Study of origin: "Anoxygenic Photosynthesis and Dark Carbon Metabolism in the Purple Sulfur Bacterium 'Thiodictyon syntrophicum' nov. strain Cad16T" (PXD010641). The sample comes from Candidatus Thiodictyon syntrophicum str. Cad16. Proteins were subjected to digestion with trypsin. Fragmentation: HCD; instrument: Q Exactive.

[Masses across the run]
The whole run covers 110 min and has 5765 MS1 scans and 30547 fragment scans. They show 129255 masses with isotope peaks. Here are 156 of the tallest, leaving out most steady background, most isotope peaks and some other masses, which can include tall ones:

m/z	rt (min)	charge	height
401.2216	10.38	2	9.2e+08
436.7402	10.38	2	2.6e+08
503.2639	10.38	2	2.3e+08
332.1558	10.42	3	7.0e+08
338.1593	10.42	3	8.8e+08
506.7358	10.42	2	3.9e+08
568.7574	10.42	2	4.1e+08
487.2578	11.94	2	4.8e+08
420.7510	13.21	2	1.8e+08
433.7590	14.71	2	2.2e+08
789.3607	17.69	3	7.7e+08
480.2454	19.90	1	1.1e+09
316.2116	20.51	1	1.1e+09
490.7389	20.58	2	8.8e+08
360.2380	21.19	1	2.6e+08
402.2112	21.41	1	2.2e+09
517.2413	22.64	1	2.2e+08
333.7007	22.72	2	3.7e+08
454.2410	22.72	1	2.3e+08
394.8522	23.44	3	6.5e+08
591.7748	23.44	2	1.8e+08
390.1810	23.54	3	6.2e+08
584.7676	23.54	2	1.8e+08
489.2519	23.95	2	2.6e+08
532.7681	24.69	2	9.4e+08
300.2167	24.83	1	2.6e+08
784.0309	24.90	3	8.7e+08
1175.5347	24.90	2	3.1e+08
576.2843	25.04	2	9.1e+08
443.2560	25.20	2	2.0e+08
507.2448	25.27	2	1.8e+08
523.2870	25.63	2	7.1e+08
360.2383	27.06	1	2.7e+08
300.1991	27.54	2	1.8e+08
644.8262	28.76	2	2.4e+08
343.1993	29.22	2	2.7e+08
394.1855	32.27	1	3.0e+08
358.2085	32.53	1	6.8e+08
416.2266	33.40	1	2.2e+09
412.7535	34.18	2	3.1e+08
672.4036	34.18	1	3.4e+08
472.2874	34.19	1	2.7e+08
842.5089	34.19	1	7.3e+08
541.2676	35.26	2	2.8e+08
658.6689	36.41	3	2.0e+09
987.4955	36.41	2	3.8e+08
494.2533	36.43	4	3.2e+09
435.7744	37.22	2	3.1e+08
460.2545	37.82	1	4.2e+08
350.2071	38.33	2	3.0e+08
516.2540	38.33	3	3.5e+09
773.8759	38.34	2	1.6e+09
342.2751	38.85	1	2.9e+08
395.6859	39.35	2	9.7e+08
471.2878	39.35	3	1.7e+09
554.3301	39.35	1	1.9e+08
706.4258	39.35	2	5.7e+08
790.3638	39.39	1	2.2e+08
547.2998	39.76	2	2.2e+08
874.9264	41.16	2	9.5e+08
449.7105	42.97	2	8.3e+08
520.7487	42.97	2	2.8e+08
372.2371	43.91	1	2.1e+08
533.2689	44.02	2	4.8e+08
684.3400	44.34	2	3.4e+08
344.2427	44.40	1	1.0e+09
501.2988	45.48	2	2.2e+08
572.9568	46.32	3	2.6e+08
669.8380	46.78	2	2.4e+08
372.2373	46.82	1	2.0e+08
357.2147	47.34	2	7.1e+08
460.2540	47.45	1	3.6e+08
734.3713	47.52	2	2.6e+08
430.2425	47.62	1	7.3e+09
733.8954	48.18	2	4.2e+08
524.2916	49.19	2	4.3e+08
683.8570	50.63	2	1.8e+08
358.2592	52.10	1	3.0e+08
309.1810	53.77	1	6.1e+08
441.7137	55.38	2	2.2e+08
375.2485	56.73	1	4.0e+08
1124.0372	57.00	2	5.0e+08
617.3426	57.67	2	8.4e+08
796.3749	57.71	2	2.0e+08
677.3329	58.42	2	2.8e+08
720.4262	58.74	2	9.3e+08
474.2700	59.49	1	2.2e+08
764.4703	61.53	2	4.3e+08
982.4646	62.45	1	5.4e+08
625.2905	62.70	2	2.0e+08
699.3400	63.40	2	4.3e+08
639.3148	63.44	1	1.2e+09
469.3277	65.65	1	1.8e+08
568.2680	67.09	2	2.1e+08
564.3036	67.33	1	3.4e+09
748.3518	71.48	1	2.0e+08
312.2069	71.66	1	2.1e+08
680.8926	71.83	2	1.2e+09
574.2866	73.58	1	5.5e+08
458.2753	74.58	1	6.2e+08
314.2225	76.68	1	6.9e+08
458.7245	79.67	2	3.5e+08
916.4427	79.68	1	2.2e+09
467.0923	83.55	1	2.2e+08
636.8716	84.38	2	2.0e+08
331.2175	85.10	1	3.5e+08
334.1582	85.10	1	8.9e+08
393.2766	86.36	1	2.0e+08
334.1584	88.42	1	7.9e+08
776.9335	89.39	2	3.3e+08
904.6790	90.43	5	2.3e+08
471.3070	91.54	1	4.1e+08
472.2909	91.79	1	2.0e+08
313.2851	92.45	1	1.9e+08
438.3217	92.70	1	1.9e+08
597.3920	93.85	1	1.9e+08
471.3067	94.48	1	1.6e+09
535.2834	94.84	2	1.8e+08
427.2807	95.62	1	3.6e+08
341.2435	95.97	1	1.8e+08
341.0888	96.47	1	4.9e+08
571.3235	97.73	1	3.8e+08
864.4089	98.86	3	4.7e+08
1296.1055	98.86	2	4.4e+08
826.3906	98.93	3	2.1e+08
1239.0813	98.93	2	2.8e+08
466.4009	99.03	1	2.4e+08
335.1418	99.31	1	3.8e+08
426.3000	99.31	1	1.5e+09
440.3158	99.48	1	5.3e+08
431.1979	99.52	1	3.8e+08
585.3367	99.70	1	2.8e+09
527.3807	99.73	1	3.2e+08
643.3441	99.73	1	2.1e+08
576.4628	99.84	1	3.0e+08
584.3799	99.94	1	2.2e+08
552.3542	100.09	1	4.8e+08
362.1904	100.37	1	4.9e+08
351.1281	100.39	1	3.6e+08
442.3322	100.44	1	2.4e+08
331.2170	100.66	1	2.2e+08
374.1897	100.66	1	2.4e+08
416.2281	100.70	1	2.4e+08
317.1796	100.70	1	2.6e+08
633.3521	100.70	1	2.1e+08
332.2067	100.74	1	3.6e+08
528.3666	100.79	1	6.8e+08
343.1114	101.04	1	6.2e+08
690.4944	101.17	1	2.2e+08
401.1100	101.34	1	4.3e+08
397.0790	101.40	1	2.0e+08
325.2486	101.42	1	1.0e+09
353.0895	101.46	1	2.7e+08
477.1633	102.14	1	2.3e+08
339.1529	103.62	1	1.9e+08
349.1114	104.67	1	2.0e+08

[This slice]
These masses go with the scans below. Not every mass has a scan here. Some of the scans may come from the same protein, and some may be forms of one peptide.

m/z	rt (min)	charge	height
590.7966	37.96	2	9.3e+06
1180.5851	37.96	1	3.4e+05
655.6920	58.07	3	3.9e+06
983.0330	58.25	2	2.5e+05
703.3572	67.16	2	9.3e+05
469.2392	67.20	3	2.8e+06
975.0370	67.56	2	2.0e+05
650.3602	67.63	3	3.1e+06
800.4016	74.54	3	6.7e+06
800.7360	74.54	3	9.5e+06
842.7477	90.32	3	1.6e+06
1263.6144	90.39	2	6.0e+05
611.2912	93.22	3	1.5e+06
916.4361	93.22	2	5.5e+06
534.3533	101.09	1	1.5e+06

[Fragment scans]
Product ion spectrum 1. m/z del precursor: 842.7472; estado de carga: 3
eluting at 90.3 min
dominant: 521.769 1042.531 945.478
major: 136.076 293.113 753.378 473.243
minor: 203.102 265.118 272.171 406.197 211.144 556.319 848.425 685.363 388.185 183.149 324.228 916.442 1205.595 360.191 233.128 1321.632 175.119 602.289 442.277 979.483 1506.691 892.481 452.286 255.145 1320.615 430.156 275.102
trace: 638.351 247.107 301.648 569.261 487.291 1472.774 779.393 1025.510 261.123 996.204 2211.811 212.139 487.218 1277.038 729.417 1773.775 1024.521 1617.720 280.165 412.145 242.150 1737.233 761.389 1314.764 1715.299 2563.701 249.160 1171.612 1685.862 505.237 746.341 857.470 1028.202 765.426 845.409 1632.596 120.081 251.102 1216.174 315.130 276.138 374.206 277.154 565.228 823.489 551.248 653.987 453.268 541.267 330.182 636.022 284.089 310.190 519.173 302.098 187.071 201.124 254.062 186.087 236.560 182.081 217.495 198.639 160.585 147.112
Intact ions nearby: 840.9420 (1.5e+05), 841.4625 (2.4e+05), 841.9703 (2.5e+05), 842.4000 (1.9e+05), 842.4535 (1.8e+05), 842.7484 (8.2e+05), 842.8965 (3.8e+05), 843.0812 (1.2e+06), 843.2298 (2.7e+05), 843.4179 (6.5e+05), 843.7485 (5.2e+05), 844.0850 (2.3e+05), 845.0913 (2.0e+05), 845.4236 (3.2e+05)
Likeliest peptide: EYLYPLIQGEDYPPYENGLPR - 0.99
Source protein: Pyrophosphate--fructose 6-phosphate 1-phosphotransferase (pfp, A0A2K8U3A9, Candidatus Thiodictyon)
Peak assignments: imm. Y 136.08; y1 175.12; int(PL-CO) 183.15; int(QG) 186.09; int(GE) 187.07; int(PL) 211.14; int(YP-CO) 233.13; int(IQ) 242.15; int(YL-CO) 249.16; y2-NH3 255.15; int(YP) 261.12; a2 265.12; y2 272.17; b2-H2O 275.10; int(YL) 277.15; int(GED-H2O) 284.09; b2 293.11; int(GED) 302.10; int(QGE) 315.13; int(PLI) 324.23; int(LYP) 374.21; b3-H2O 388.19; b3 406.20; int(QGED) 430.16; y4 442.28; int(PLIQ) 452.29; y8(2+) 473.24; int(PPYE) 487.22; int(LYPL) 487.29; y9(2+) 521.77; a4 541.27; b4-H2O 551.25; y5 556.32; b4 569.26; int(PLIQGE) 638.35; y6 685.36; b6-H2O 761.39; b6 779.39; y7 848.43; b7 892.48; y8 945.48; y17(2+) 979.48; y9-H2O 1024.52; y9-NH3 1025.51; y9 1042.53; y10 1205.60; y11 1320.62; b11 1321.63; y13 1506.69; y14-NH3 1617.72

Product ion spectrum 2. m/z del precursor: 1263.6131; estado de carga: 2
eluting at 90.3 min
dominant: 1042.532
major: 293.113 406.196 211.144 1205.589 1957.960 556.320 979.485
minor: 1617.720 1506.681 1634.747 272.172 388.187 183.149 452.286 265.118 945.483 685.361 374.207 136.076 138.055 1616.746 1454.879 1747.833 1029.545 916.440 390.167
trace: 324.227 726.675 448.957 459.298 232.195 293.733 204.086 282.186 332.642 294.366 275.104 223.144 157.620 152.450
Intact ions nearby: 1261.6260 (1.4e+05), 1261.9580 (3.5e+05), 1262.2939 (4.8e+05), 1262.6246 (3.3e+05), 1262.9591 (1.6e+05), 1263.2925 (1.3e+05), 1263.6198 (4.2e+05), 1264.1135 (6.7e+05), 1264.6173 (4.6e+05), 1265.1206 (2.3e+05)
Same neutral mass as scan 1, at another charge and at about the same time. Shared peaks include that scan's y2, y5, y6, y8, y9, y10, y13 and y17(2+).
Likeliest peptide: EYLYPLIQGEDYPPYENGLPR - 0.99
Source protein: Pyrophosphate--fructose 6-phosphate 1-phosphotransferase (pfp, A0A2K8U3A9, Candidatus Thiodictyon)
Peak assignments: imm. Y 136.08; int(PL-CO) 183.15; int(PL) 211.14; a2 265.12; y2 272.17; b2-H2O 275.10; b2 293.11; int(PLI) 324.23; int(LYP) 374.21; b3-H2O 388.19; int(PYE) 390.17; b3 406.20; int(PLIQ) 452.29; y5 556.32; y6 685.36; y8 945.48; y17(2+) 979.49; y9 1042.53; y10 1205.59; y13 1506.68; y14-H2O 1616.75; y14-NH3 1617.72; y14 1634.75; y15 1747.83; y17 1957.96

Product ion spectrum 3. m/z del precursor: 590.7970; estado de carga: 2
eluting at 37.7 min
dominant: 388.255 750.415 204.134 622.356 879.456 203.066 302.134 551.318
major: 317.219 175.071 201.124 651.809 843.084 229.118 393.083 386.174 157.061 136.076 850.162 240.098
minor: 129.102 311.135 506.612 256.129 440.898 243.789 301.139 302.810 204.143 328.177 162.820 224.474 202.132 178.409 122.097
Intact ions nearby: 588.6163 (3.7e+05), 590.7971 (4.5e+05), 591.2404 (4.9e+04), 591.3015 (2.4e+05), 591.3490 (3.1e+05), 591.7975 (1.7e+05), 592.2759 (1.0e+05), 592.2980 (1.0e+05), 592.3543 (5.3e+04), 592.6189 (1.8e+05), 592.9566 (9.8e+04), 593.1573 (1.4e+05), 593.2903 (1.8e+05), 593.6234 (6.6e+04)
Likeliest peptide: SDVEQAYALGK - 0.99
Source protein: Pyrophosphate--fructose 6-phosphate 1-phosphotransferase (pfp, A0A2K8U3A9, Candidatus Thiodictyon)
Peak assignments: y1-H2O 129.10; imm. Y 136.08; a2 175.07; int(VE-CO) 201.12; b2 203.07; y2 204.13; int(VE) 229.12; b3 302.13; y3 317.22; y4 388.26; y5 551.32; y6 622.36; y7 750.42; y8 879.46

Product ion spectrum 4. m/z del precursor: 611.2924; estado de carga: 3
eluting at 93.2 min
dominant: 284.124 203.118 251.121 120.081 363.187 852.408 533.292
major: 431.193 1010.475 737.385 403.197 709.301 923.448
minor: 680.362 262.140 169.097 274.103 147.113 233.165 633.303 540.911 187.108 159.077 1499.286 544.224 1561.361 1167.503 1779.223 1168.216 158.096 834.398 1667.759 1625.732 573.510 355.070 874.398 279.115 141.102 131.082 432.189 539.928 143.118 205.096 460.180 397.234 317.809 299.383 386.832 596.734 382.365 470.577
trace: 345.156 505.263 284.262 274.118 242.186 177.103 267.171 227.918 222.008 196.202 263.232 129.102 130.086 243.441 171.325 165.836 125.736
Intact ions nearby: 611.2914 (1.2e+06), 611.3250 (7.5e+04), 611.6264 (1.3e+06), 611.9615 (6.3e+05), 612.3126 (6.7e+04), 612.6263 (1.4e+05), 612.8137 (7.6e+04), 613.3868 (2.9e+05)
Likeliest peptide: FMPADFISADGFGITDK - 0.99
Source protein: Pyrophosphate--fructose 6-phosphate 1-phosphotransferase (pfp, A0A2K8U3A9, Candidatus Thiodictyon)
Peak assignments: imm. F 120.08; y1-H2O 129.10; y1-NH3 130.09; int(SA-CO) 131.08; int(PA-CO) 141.10; y1 147.11; int(SA) 159.08; int(PA) 169.10; int(GF-CO) 177.10; int(GF) 205.10; a2 251.12; y2 262.14; int(SAD) 274.10; b2 279.12; int(PAD) 284.12; y3 363.19; int(PADF) 431.19; y5 533.29; b5-H2O 544.22; y6 680.36; b6 709.30; y7 737.39; y8-H2O 834.40; y8 852.41; y9 923.45; y10 1010.48

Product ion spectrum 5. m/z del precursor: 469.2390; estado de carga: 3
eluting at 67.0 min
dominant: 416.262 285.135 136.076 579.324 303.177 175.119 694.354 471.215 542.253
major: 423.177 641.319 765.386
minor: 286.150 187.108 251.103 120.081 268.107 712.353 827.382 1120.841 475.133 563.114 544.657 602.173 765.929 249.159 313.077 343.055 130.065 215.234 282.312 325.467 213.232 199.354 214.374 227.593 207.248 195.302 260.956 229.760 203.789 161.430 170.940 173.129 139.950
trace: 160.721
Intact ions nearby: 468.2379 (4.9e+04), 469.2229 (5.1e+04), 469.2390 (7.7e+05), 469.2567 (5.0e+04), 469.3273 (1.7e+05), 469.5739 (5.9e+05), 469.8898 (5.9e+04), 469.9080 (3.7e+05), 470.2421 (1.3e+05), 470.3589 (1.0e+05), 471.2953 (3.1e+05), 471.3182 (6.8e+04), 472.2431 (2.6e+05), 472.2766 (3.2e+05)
Likeliest peptide: FHWAVADYLQR - 0.99
Source protein: Pyrophosphate--fructose 6-phosphate 1-phosphotransferase (pfp, A0A2K8U3A9, Candidatus Thiodictyon)
Peak assignments: imm. F 120.08; imm. Y 136.08; y1 175.12; b2 285.14; y2-NH3 286.15; y2 303.18; y3 416.26; b3 471.22; b4 542.25; y4 579.32; b5 641.32; y5 694.35; b6 712.35; y6 765.39; b7 827.38

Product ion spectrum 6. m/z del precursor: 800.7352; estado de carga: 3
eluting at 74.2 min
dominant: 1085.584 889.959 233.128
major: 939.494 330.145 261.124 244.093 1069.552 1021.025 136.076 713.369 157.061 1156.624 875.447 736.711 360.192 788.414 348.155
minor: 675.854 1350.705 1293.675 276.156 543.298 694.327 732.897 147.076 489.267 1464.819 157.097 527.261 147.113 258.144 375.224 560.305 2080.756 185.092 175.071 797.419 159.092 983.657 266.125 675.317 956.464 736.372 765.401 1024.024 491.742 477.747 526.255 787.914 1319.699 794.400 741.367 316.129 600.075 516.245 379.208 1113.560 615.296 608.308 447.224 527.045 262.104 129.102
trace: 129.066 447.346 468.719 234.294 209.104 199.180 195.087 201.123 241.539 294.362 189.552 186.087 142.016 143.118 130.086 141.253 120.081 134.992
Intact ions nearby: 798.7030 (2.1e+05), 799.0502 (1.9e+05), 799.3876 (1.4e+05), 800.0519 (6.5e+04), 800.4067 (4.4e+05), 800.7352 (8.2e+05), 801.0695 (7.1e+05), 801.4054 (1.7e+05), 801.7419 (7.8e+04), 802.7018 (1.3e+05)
Likeliest peptide: SSSPYVWEIGHAPLSEVANVEK with an M+1 precursor - 0.99
Source protein: Pyrophosphate--fructose 6-phosphate 1-phosphotransferase (pfp, A0A2K8U3A9, Candidatus Thiodictyon)
Peak assignments: y1-H2O 129.10; y1-NH3 130.09; imm. Y 136.08; a2 147.08; y1 147.11; b2-H2O 157.06; int(SP-CO) 157.10; imm. W 159.09; b2 175.07; int(SP) 185.09; int(AN) 186.09; int(GH) 195.09; int(LS) 201.12; int(HA) 209.10; int(PY-CO) 233.13; b3-H2O 244.09; y2-H2O 258.14; int(PY) 261.12; b3 262.10; int(GHA) 266.13; y2 276.16; int(WE) 316.13; int(SPY-H2O) 330.15; int(SPY) 348.16; int(PYV) 360.19; y3 375.22; int(IGHA) 379.21; int(SPYV) 447.22; y4 489.27; y10(2+) 543.30; y5 560.31; int(PYVWE) 675.32; y13(2+) 675.85; y19(3+) 713.37; y15-H2O(2+) 787.91; y7 788.41; precursor-H2O(3+) 794.40; y8 875.45; y16(2+) 889.96; y17(2+) 939.49; y18(2+) 1021.03; y19(2+) 1069.55; y10 1085.58; y11 1156.62; y12 1293.68; y13 1350.71

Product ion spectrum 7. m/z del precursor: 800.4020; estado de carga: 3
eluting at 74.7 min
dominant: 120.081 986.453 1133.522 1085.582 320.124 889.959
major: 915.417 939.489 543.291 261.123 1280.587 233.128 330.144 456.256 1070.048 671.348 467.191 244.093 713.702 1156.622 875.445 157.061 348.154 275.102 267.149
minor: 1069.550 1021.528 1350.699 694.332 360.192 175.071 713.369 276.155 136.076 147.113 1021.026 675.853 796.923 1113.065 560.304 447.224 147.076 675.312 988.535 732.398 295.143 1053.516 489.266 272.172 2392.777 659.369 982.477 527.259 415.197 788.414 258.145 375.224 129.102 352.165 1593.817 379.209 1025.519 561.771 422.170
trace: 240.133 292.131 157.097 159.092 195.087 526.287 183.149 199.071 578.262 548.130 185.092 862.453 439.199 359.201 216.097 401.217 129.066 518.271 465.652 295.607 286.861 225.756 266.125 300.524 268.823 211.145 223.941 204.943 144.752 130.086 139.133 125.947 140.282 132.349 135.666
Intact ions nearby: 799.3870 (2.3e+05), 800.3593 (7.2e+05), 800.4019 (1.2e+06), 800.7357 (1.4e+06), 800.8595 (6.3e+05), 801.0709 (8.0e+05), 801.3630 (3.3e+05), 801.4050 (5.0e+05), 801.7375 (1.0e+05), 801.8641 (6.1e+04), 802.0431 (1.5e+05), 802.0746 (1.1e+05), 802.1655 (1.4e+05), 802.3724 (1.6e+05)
Likeliest peptide: SSSPYVWEIGHAPLSEVANVEK - 0.99
Source protein: Pyrophosphate--fructose 6-phosphate 1-phosphotransferase (pfp, A0A2K8U3A9, Candidatus Thiodictyon)
Peak assignments: y1-H2O 129.10; y1-NH3 130.09; imm. Y 136.08; a2 147.08; y1 147.11; b2-H2O 157.06; imm. W 159.09; b2 175.07; b3-H2O 244.09; y2-H2O 258.15; int(GHA) 266.13; y2 276.16; int(SPY-H2O) 330.14; int(SPY) 348.15; int(PYV) 360.19; y3 375.22; int(IGHA) 379.21; int(VWE) 415.20; int(SPYV) 447.22; y4 489.27; int(PLSEV) 526.29; y10(2+) 543.29; y5 560.30; int(YVWE) 578.26; y6 659.37; int(PYVWE) 675.31; y13(2+) 675.85; y19(3+) 713.37; y19(3+) iso1 713.70; y14(2+) 732.40; y7 788.41; y15(2+) 796.92; y8 875.45; y16(2+) 889.96; y17(2+) 939.49; y9 988.54; y18(2+) 1021.03; y18(2+) iso1 1021.53; b20-H2O(2+) 1053.52; y19(2+) 1069.55; y19(2+) iso1 1070.05; y10 1085.58; y20(2+) 1113.07; y11 1156.62; y13 1350.70

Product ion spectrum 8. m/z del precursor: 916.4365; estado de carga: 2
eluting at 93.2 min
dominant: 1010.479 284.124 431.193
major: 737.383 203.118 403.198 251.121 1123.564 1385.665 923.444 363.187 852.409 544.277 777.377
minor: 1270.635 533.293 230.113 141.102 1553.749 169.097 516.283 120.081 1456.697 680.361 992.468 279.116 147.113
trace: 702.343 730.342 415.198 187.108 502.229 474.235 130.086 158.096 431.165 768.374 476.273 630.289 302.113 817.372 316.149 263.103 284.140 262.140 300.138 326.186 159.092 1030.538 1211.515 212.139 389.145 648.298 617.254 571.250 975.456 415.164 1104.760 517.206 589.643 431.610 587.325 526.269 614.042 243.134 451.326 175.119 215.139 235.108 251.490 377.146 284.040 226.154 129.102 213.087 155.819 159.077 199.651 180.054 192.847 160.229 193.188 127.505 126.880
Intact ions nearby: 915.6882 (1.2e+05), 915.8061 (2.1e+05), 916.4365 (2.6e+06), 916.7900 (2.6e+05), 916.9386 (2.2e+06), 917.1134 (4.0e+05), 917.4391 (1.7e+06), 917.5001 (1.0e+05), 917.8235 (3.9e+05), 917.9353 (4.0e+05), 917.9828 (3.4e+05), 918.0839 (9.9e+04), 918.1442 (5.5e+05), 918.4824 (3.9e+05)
The same neutral mass as scan 4, in a different charge state and at about the same time. The peaks in common include scan 4's y2, y3, y5, y6, y7, y8, y9 and y10.
Likeliest peptide: FMPADFISADGFGITDK - 0.99
Source protein: Pyrophosphate--fructose 6-phosphate 1-phosphotransferase (pfp, A0A2K8U3A9, Candidatus Thiodictyon)
Peak assignments: imm. F 120.08; y1-H2O 129.10; y1-NH3 130.09; int(PA-CO) 141.10; y1 147.11; int(SA) 159.08; int(PA) 169.10; int(IT) 215.14; int(DF-CO) 235.11; a2 251.12; y2 262.14; int(DF) 263.10; b2 279.12; int(PAD) 284.12; int(MPA) 300.14; y3 363.19; int(DGFG) 377.15; int(MPAD) 415.16; int(PADF) 431.19; y4 476.27; y5 533.29; int(PADFI) 544.28; y6 680.36; y7 737.38; y15-H2O(2+) 768.37; y15(2+) 777.38; y8 852.41; y9 923.44; y10-H2O 992.47; y10 1010.48; y11 1123.56; y12 1270.64; y13 1385.67; y14 1456.70; y15 1553.75

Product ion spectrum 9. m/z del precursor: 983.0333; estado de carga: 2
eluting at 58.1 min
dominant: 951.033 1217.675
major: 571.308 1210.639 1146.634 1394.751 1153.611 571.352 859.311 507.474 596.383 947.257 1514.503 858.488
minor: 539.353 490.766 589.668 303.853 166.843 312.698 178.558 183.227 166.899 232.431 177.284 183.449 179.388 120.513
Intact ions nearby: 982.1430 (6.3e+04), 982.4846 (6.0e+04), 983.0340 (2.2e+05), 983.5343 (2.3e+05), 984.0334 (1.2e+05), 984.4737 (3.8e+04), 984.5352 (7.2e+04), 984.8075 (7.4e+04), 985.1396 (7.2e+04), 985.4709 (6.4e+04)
Likeliest peptide: TGVELAIAGHNAIM[Oxidation]PTVVR - 0.60 or something unlisted - 0.40
Source protein: Pyrophosphate--fructose 6-phosphate 1-phosphotransferase (pfp, A0A2K8U3A9, Candidatus Thiodictyon), if the peptide is right
Peak assignments: b6 571.31; y5 571.35; precursor-CH4SO(2+) 951.03; y11-CH4SO 1146.63; y10 1153.61; y11 1210.64; y12-CH4SO 1217.68; y13 1394.75

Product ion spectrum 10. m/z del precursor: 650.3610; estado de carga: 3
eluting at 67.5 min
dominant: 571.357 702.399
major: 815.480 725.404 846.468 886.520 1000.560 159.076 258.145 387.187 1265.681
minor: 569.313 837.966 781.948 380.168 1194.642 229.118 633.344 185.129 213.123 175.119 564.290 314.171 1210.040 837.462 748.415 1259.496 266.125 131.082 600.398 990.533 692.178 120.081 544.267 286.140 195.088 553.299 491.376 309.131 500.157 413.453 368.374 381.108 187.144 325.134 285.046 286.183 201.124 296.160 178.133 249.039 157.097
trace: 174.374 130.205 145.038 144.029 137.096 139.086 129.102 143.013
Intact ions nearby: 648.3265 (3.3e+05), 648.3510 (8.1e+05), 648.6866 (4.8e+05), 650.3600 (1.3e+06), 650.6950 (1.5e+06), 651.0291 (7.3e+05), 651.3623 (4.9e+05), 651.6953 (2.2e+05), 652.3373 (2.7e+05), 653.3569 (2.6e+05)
Likeliest peptide: TGVELAIAGHNAIMPTVVR - 0.99
Source protein: Pyrophosphate--fructose 6-phosphate 1-phosphotransferase (pfp, A0A2K8U3A9, Candidatus Thiodictyon)
Peak assignments: int(GV-CO) 129.10; a2 131.08; int(GV) 157.10; b2 159.08; y1 175.12; int(LA) 185.13; int(GH) 195.09; int(TV) 201.12; int(VE) 229.12; b3 258.15; int(AGH) 266.13; int(GVE) 286.14; y5(2+) 286.18; int(ELA-H2O) 296.16; int(GHN) 309.13; int(ELA) 314.17; int(AGHN) 380.17; b4 387.19; b6-H2O 553.30; y10(2+) 569.31; y5 571.36; y12(2+) 633.34; y6 702.40; y14(2+) 725.40; y15(2+) 781.95; y7 815.48; y16-H2O(2+) 837.46; y16-H2O(2+) iso1 837.97; y16(2+) 846.47; y8 886.52; y9 1000.56; y11 1194.64; y12 1265.68

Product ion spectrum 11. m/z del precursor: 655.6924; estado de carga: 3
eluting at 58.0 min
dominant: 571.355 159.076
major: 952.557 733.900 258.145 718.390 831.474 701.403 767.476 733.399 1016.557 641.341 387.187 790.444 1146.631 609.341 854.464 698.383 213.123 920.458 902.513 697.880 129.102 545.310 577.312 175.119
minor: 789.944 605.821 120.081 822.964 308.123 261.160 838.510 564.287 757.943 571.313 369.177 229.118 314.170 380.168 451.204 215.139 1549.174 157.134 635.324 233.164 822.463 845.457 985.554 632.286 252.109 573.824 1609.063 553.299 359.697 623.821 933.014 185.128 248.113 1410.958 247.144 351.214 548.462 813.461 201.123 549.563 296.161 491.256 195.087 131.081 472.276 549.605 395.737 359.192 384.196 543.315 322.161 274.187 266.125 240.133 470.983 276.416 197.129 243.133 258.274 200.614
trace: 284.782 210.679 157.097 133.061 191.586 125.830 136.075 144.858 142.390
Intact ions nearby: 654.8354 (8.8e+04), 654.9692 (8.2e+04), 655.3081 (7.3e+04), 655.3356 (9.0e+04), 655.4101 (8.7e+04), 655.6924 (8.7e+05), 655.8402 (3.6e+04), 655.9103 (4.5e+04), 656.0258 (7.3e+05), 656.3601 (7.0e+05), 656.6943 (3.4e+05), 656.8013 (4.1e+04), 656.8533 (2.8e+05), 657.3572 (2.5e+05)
Against scan 10, the neutral mass is about 15.99 Da heavier. The peaks in common include that scan's b2, b3, b4, y1 and y5. Moved by the same mass, divided by the ion's charge: scan 10's y6 to 718.39, y7 to 831.47, y8 to 902.51, y9 to 1016.56, y10(2+) to 577.31.
Likeliest peptide: TGVELAIAGHNAIM[Oxidation]PTVVR - 0.99
Source protein: Pyrophosphate--fructose 6-phosphate 1-phosphotransferase (pfp, A0A2K8U3A9, Candidatus Thiodictyon)
Peak assignments: int(GV-CO) 129.10; a2 131.08; int(GV) 157.10; int(LA-CO) 157.13; b2 159.08; y1 175.12; int(LA) 185.13; int(GH) 195.09; int(TV) 201.12; int(EL-CO) 215.14; int(VE) 229.12; b3-H2O 240.13; int(EL) 243.13; int(HN) 252.11; b3 258.15; int(AGH) 266.13; y2 274.19; int(ELA-H2O) 296.16; int(ELA) 314.17; a4 359.19; y6(2+) 359.70; b4-H2O 369.18; int(AGHN) 380.17; b4 387.19; a6 543.32; y10-CH4SO(2+) 545.31; b6-H2O 553.30; b6 571.31; y5 571.36; y11-CH4SO(2+) 573.82; y10(2+) 577.31; y11(2+) 605.82; y12-CH4SO(2+) 609.34; y12(2+) 641.34; y13(2+) 697.88; y13(2+) iso1 698.38; y14-CH4SO(2+) 701.40; y6 718.39; y14(2+) 733.40; y14(2+) iso1 733.90; y15-CH4SO(2+) 757.94; y7-CH4SO 767.48; y15(2+) 789.94; y7-H2O 813.46; y16-CH4SO(2+) 822.46; y16-CH4SO(2+) iso1 822.96; y7 831.47; y8-CH4SO 838.51; y16-H2O(2+) 845.46; y16(2+) 854.46; y8 902.51; y9-CH4SO 952.56; y9 1016.56; y11-CH4SO 1146.63

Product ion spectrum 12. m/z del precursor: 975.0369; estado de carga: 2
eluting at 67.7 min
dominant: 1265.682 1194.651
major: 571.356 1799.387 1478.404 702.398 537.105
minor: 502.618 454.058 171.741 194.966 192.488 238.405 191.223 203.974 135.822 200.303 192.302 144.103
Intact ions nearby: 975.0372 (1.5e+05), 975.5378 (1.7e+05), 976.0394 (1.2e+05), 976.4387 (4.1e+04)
Same neutral mass as scan 10, in a different charge state and at about the same time. The peaks in common include scan 10's y5, y6, y11 and y12.
Likeliest peptide: TGVELAIAGHNAIMPTVVR - 0.60 or something unlisted - 0.40
Source protein: Pyrophosphate--fructose 6-phosphate 1-phosphotransferase (pfp, A0A2K8U3A9, Candidatus Thiodictyon), if the peptide is right
Peak assignments: y5 571.36; y6 702.40; y11 1194.65; y12 1265.68

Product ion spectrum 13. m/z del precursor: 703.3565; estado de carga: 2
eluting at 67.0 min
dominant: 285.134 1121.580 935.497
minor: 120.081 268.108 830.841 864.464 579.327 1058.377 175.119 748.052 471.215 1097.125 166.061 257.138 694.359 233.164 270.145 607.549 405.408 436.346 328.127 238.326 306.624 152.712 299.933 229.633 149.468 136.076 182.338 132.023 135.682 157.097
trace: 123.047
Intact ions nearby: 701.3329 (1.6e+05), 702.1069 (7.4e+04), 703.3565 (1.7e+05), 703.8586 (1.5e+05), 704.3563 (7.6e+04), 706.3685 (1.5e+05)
Same neutral mass as scan 5, in a different charge state and at about the same time. Recurring here: scan 5's b2, b3, y1, y4 and y5.
Likeliest peptide: FHWAVADYLQR - 0.99
Source protein: Pyrophosphate--fructose 6-phosphate 1-phosphotransferase (pfp, A0A2K8U3A9, Candidatus Thiodictyon)
Peak assignments: imm. F 120.08; imm. Y 136.08; y1 175.12; a2 257.14; b2 285.13; b3 471.22; y4 579.33; y5 694.36; y7 864.46; y8 935.50; y9 1121.58

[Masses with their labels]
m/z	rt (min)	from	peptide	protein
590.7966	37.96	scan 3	SDVEQAYALGK	pfp
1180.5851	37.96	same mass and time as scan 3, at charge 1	SDVEQAYALGK	pfp
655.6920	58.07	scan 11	TGVELAIAGHNAIM[Oxidation]PTVVR	pfp
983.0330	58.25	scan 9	TGVELAIAGHNAIM[Oxidation]PTVVR (uncertain)	pfp, if the peptide is right
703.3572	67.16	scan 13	FHWAVADYLQR	pfp
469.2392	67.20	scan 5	FHWAVADYLQR	pfp
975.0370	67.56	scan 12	TGVELAIAGHNAIMPTVVR (uncertain)	pfp, if the peptide is right
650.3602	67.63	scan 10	TGVELAIAGHNAIMPTVVR	pfp
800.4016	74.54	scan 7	SSSPYVWEIGHAPLSEVANVEK	pfp
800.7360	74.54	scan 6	SSSPYVWEIGHAPLSEVANVEK with an M+1 precursor	pfp
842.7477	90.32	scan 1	EYLYPLIQGEDYPPYENGLPR	pfp
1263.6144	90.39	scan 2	EYLYPLIQGEDYPPYENGLPR	pfp
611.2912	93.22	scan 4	FMPADFISADGFGITDK	pfp
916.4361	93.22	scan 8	FMPADFISADGFGITDK	pfp
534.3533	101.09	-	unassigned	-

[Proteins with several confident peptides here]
- Scans 1, 2, 3, 4, 5, 6, 7, 8, 10, 11 and 13: 6 peptides of Pyrophosphate--fructose 6-phosphate 1-phosphotransferase (pfp, A0A2K8U3A9, Candidatus Thiodictyon). These scans cover residues 288-298, 307-336, 338-376 and 379-399 of its 417 residues. Scans 9 and 12 may belong here too.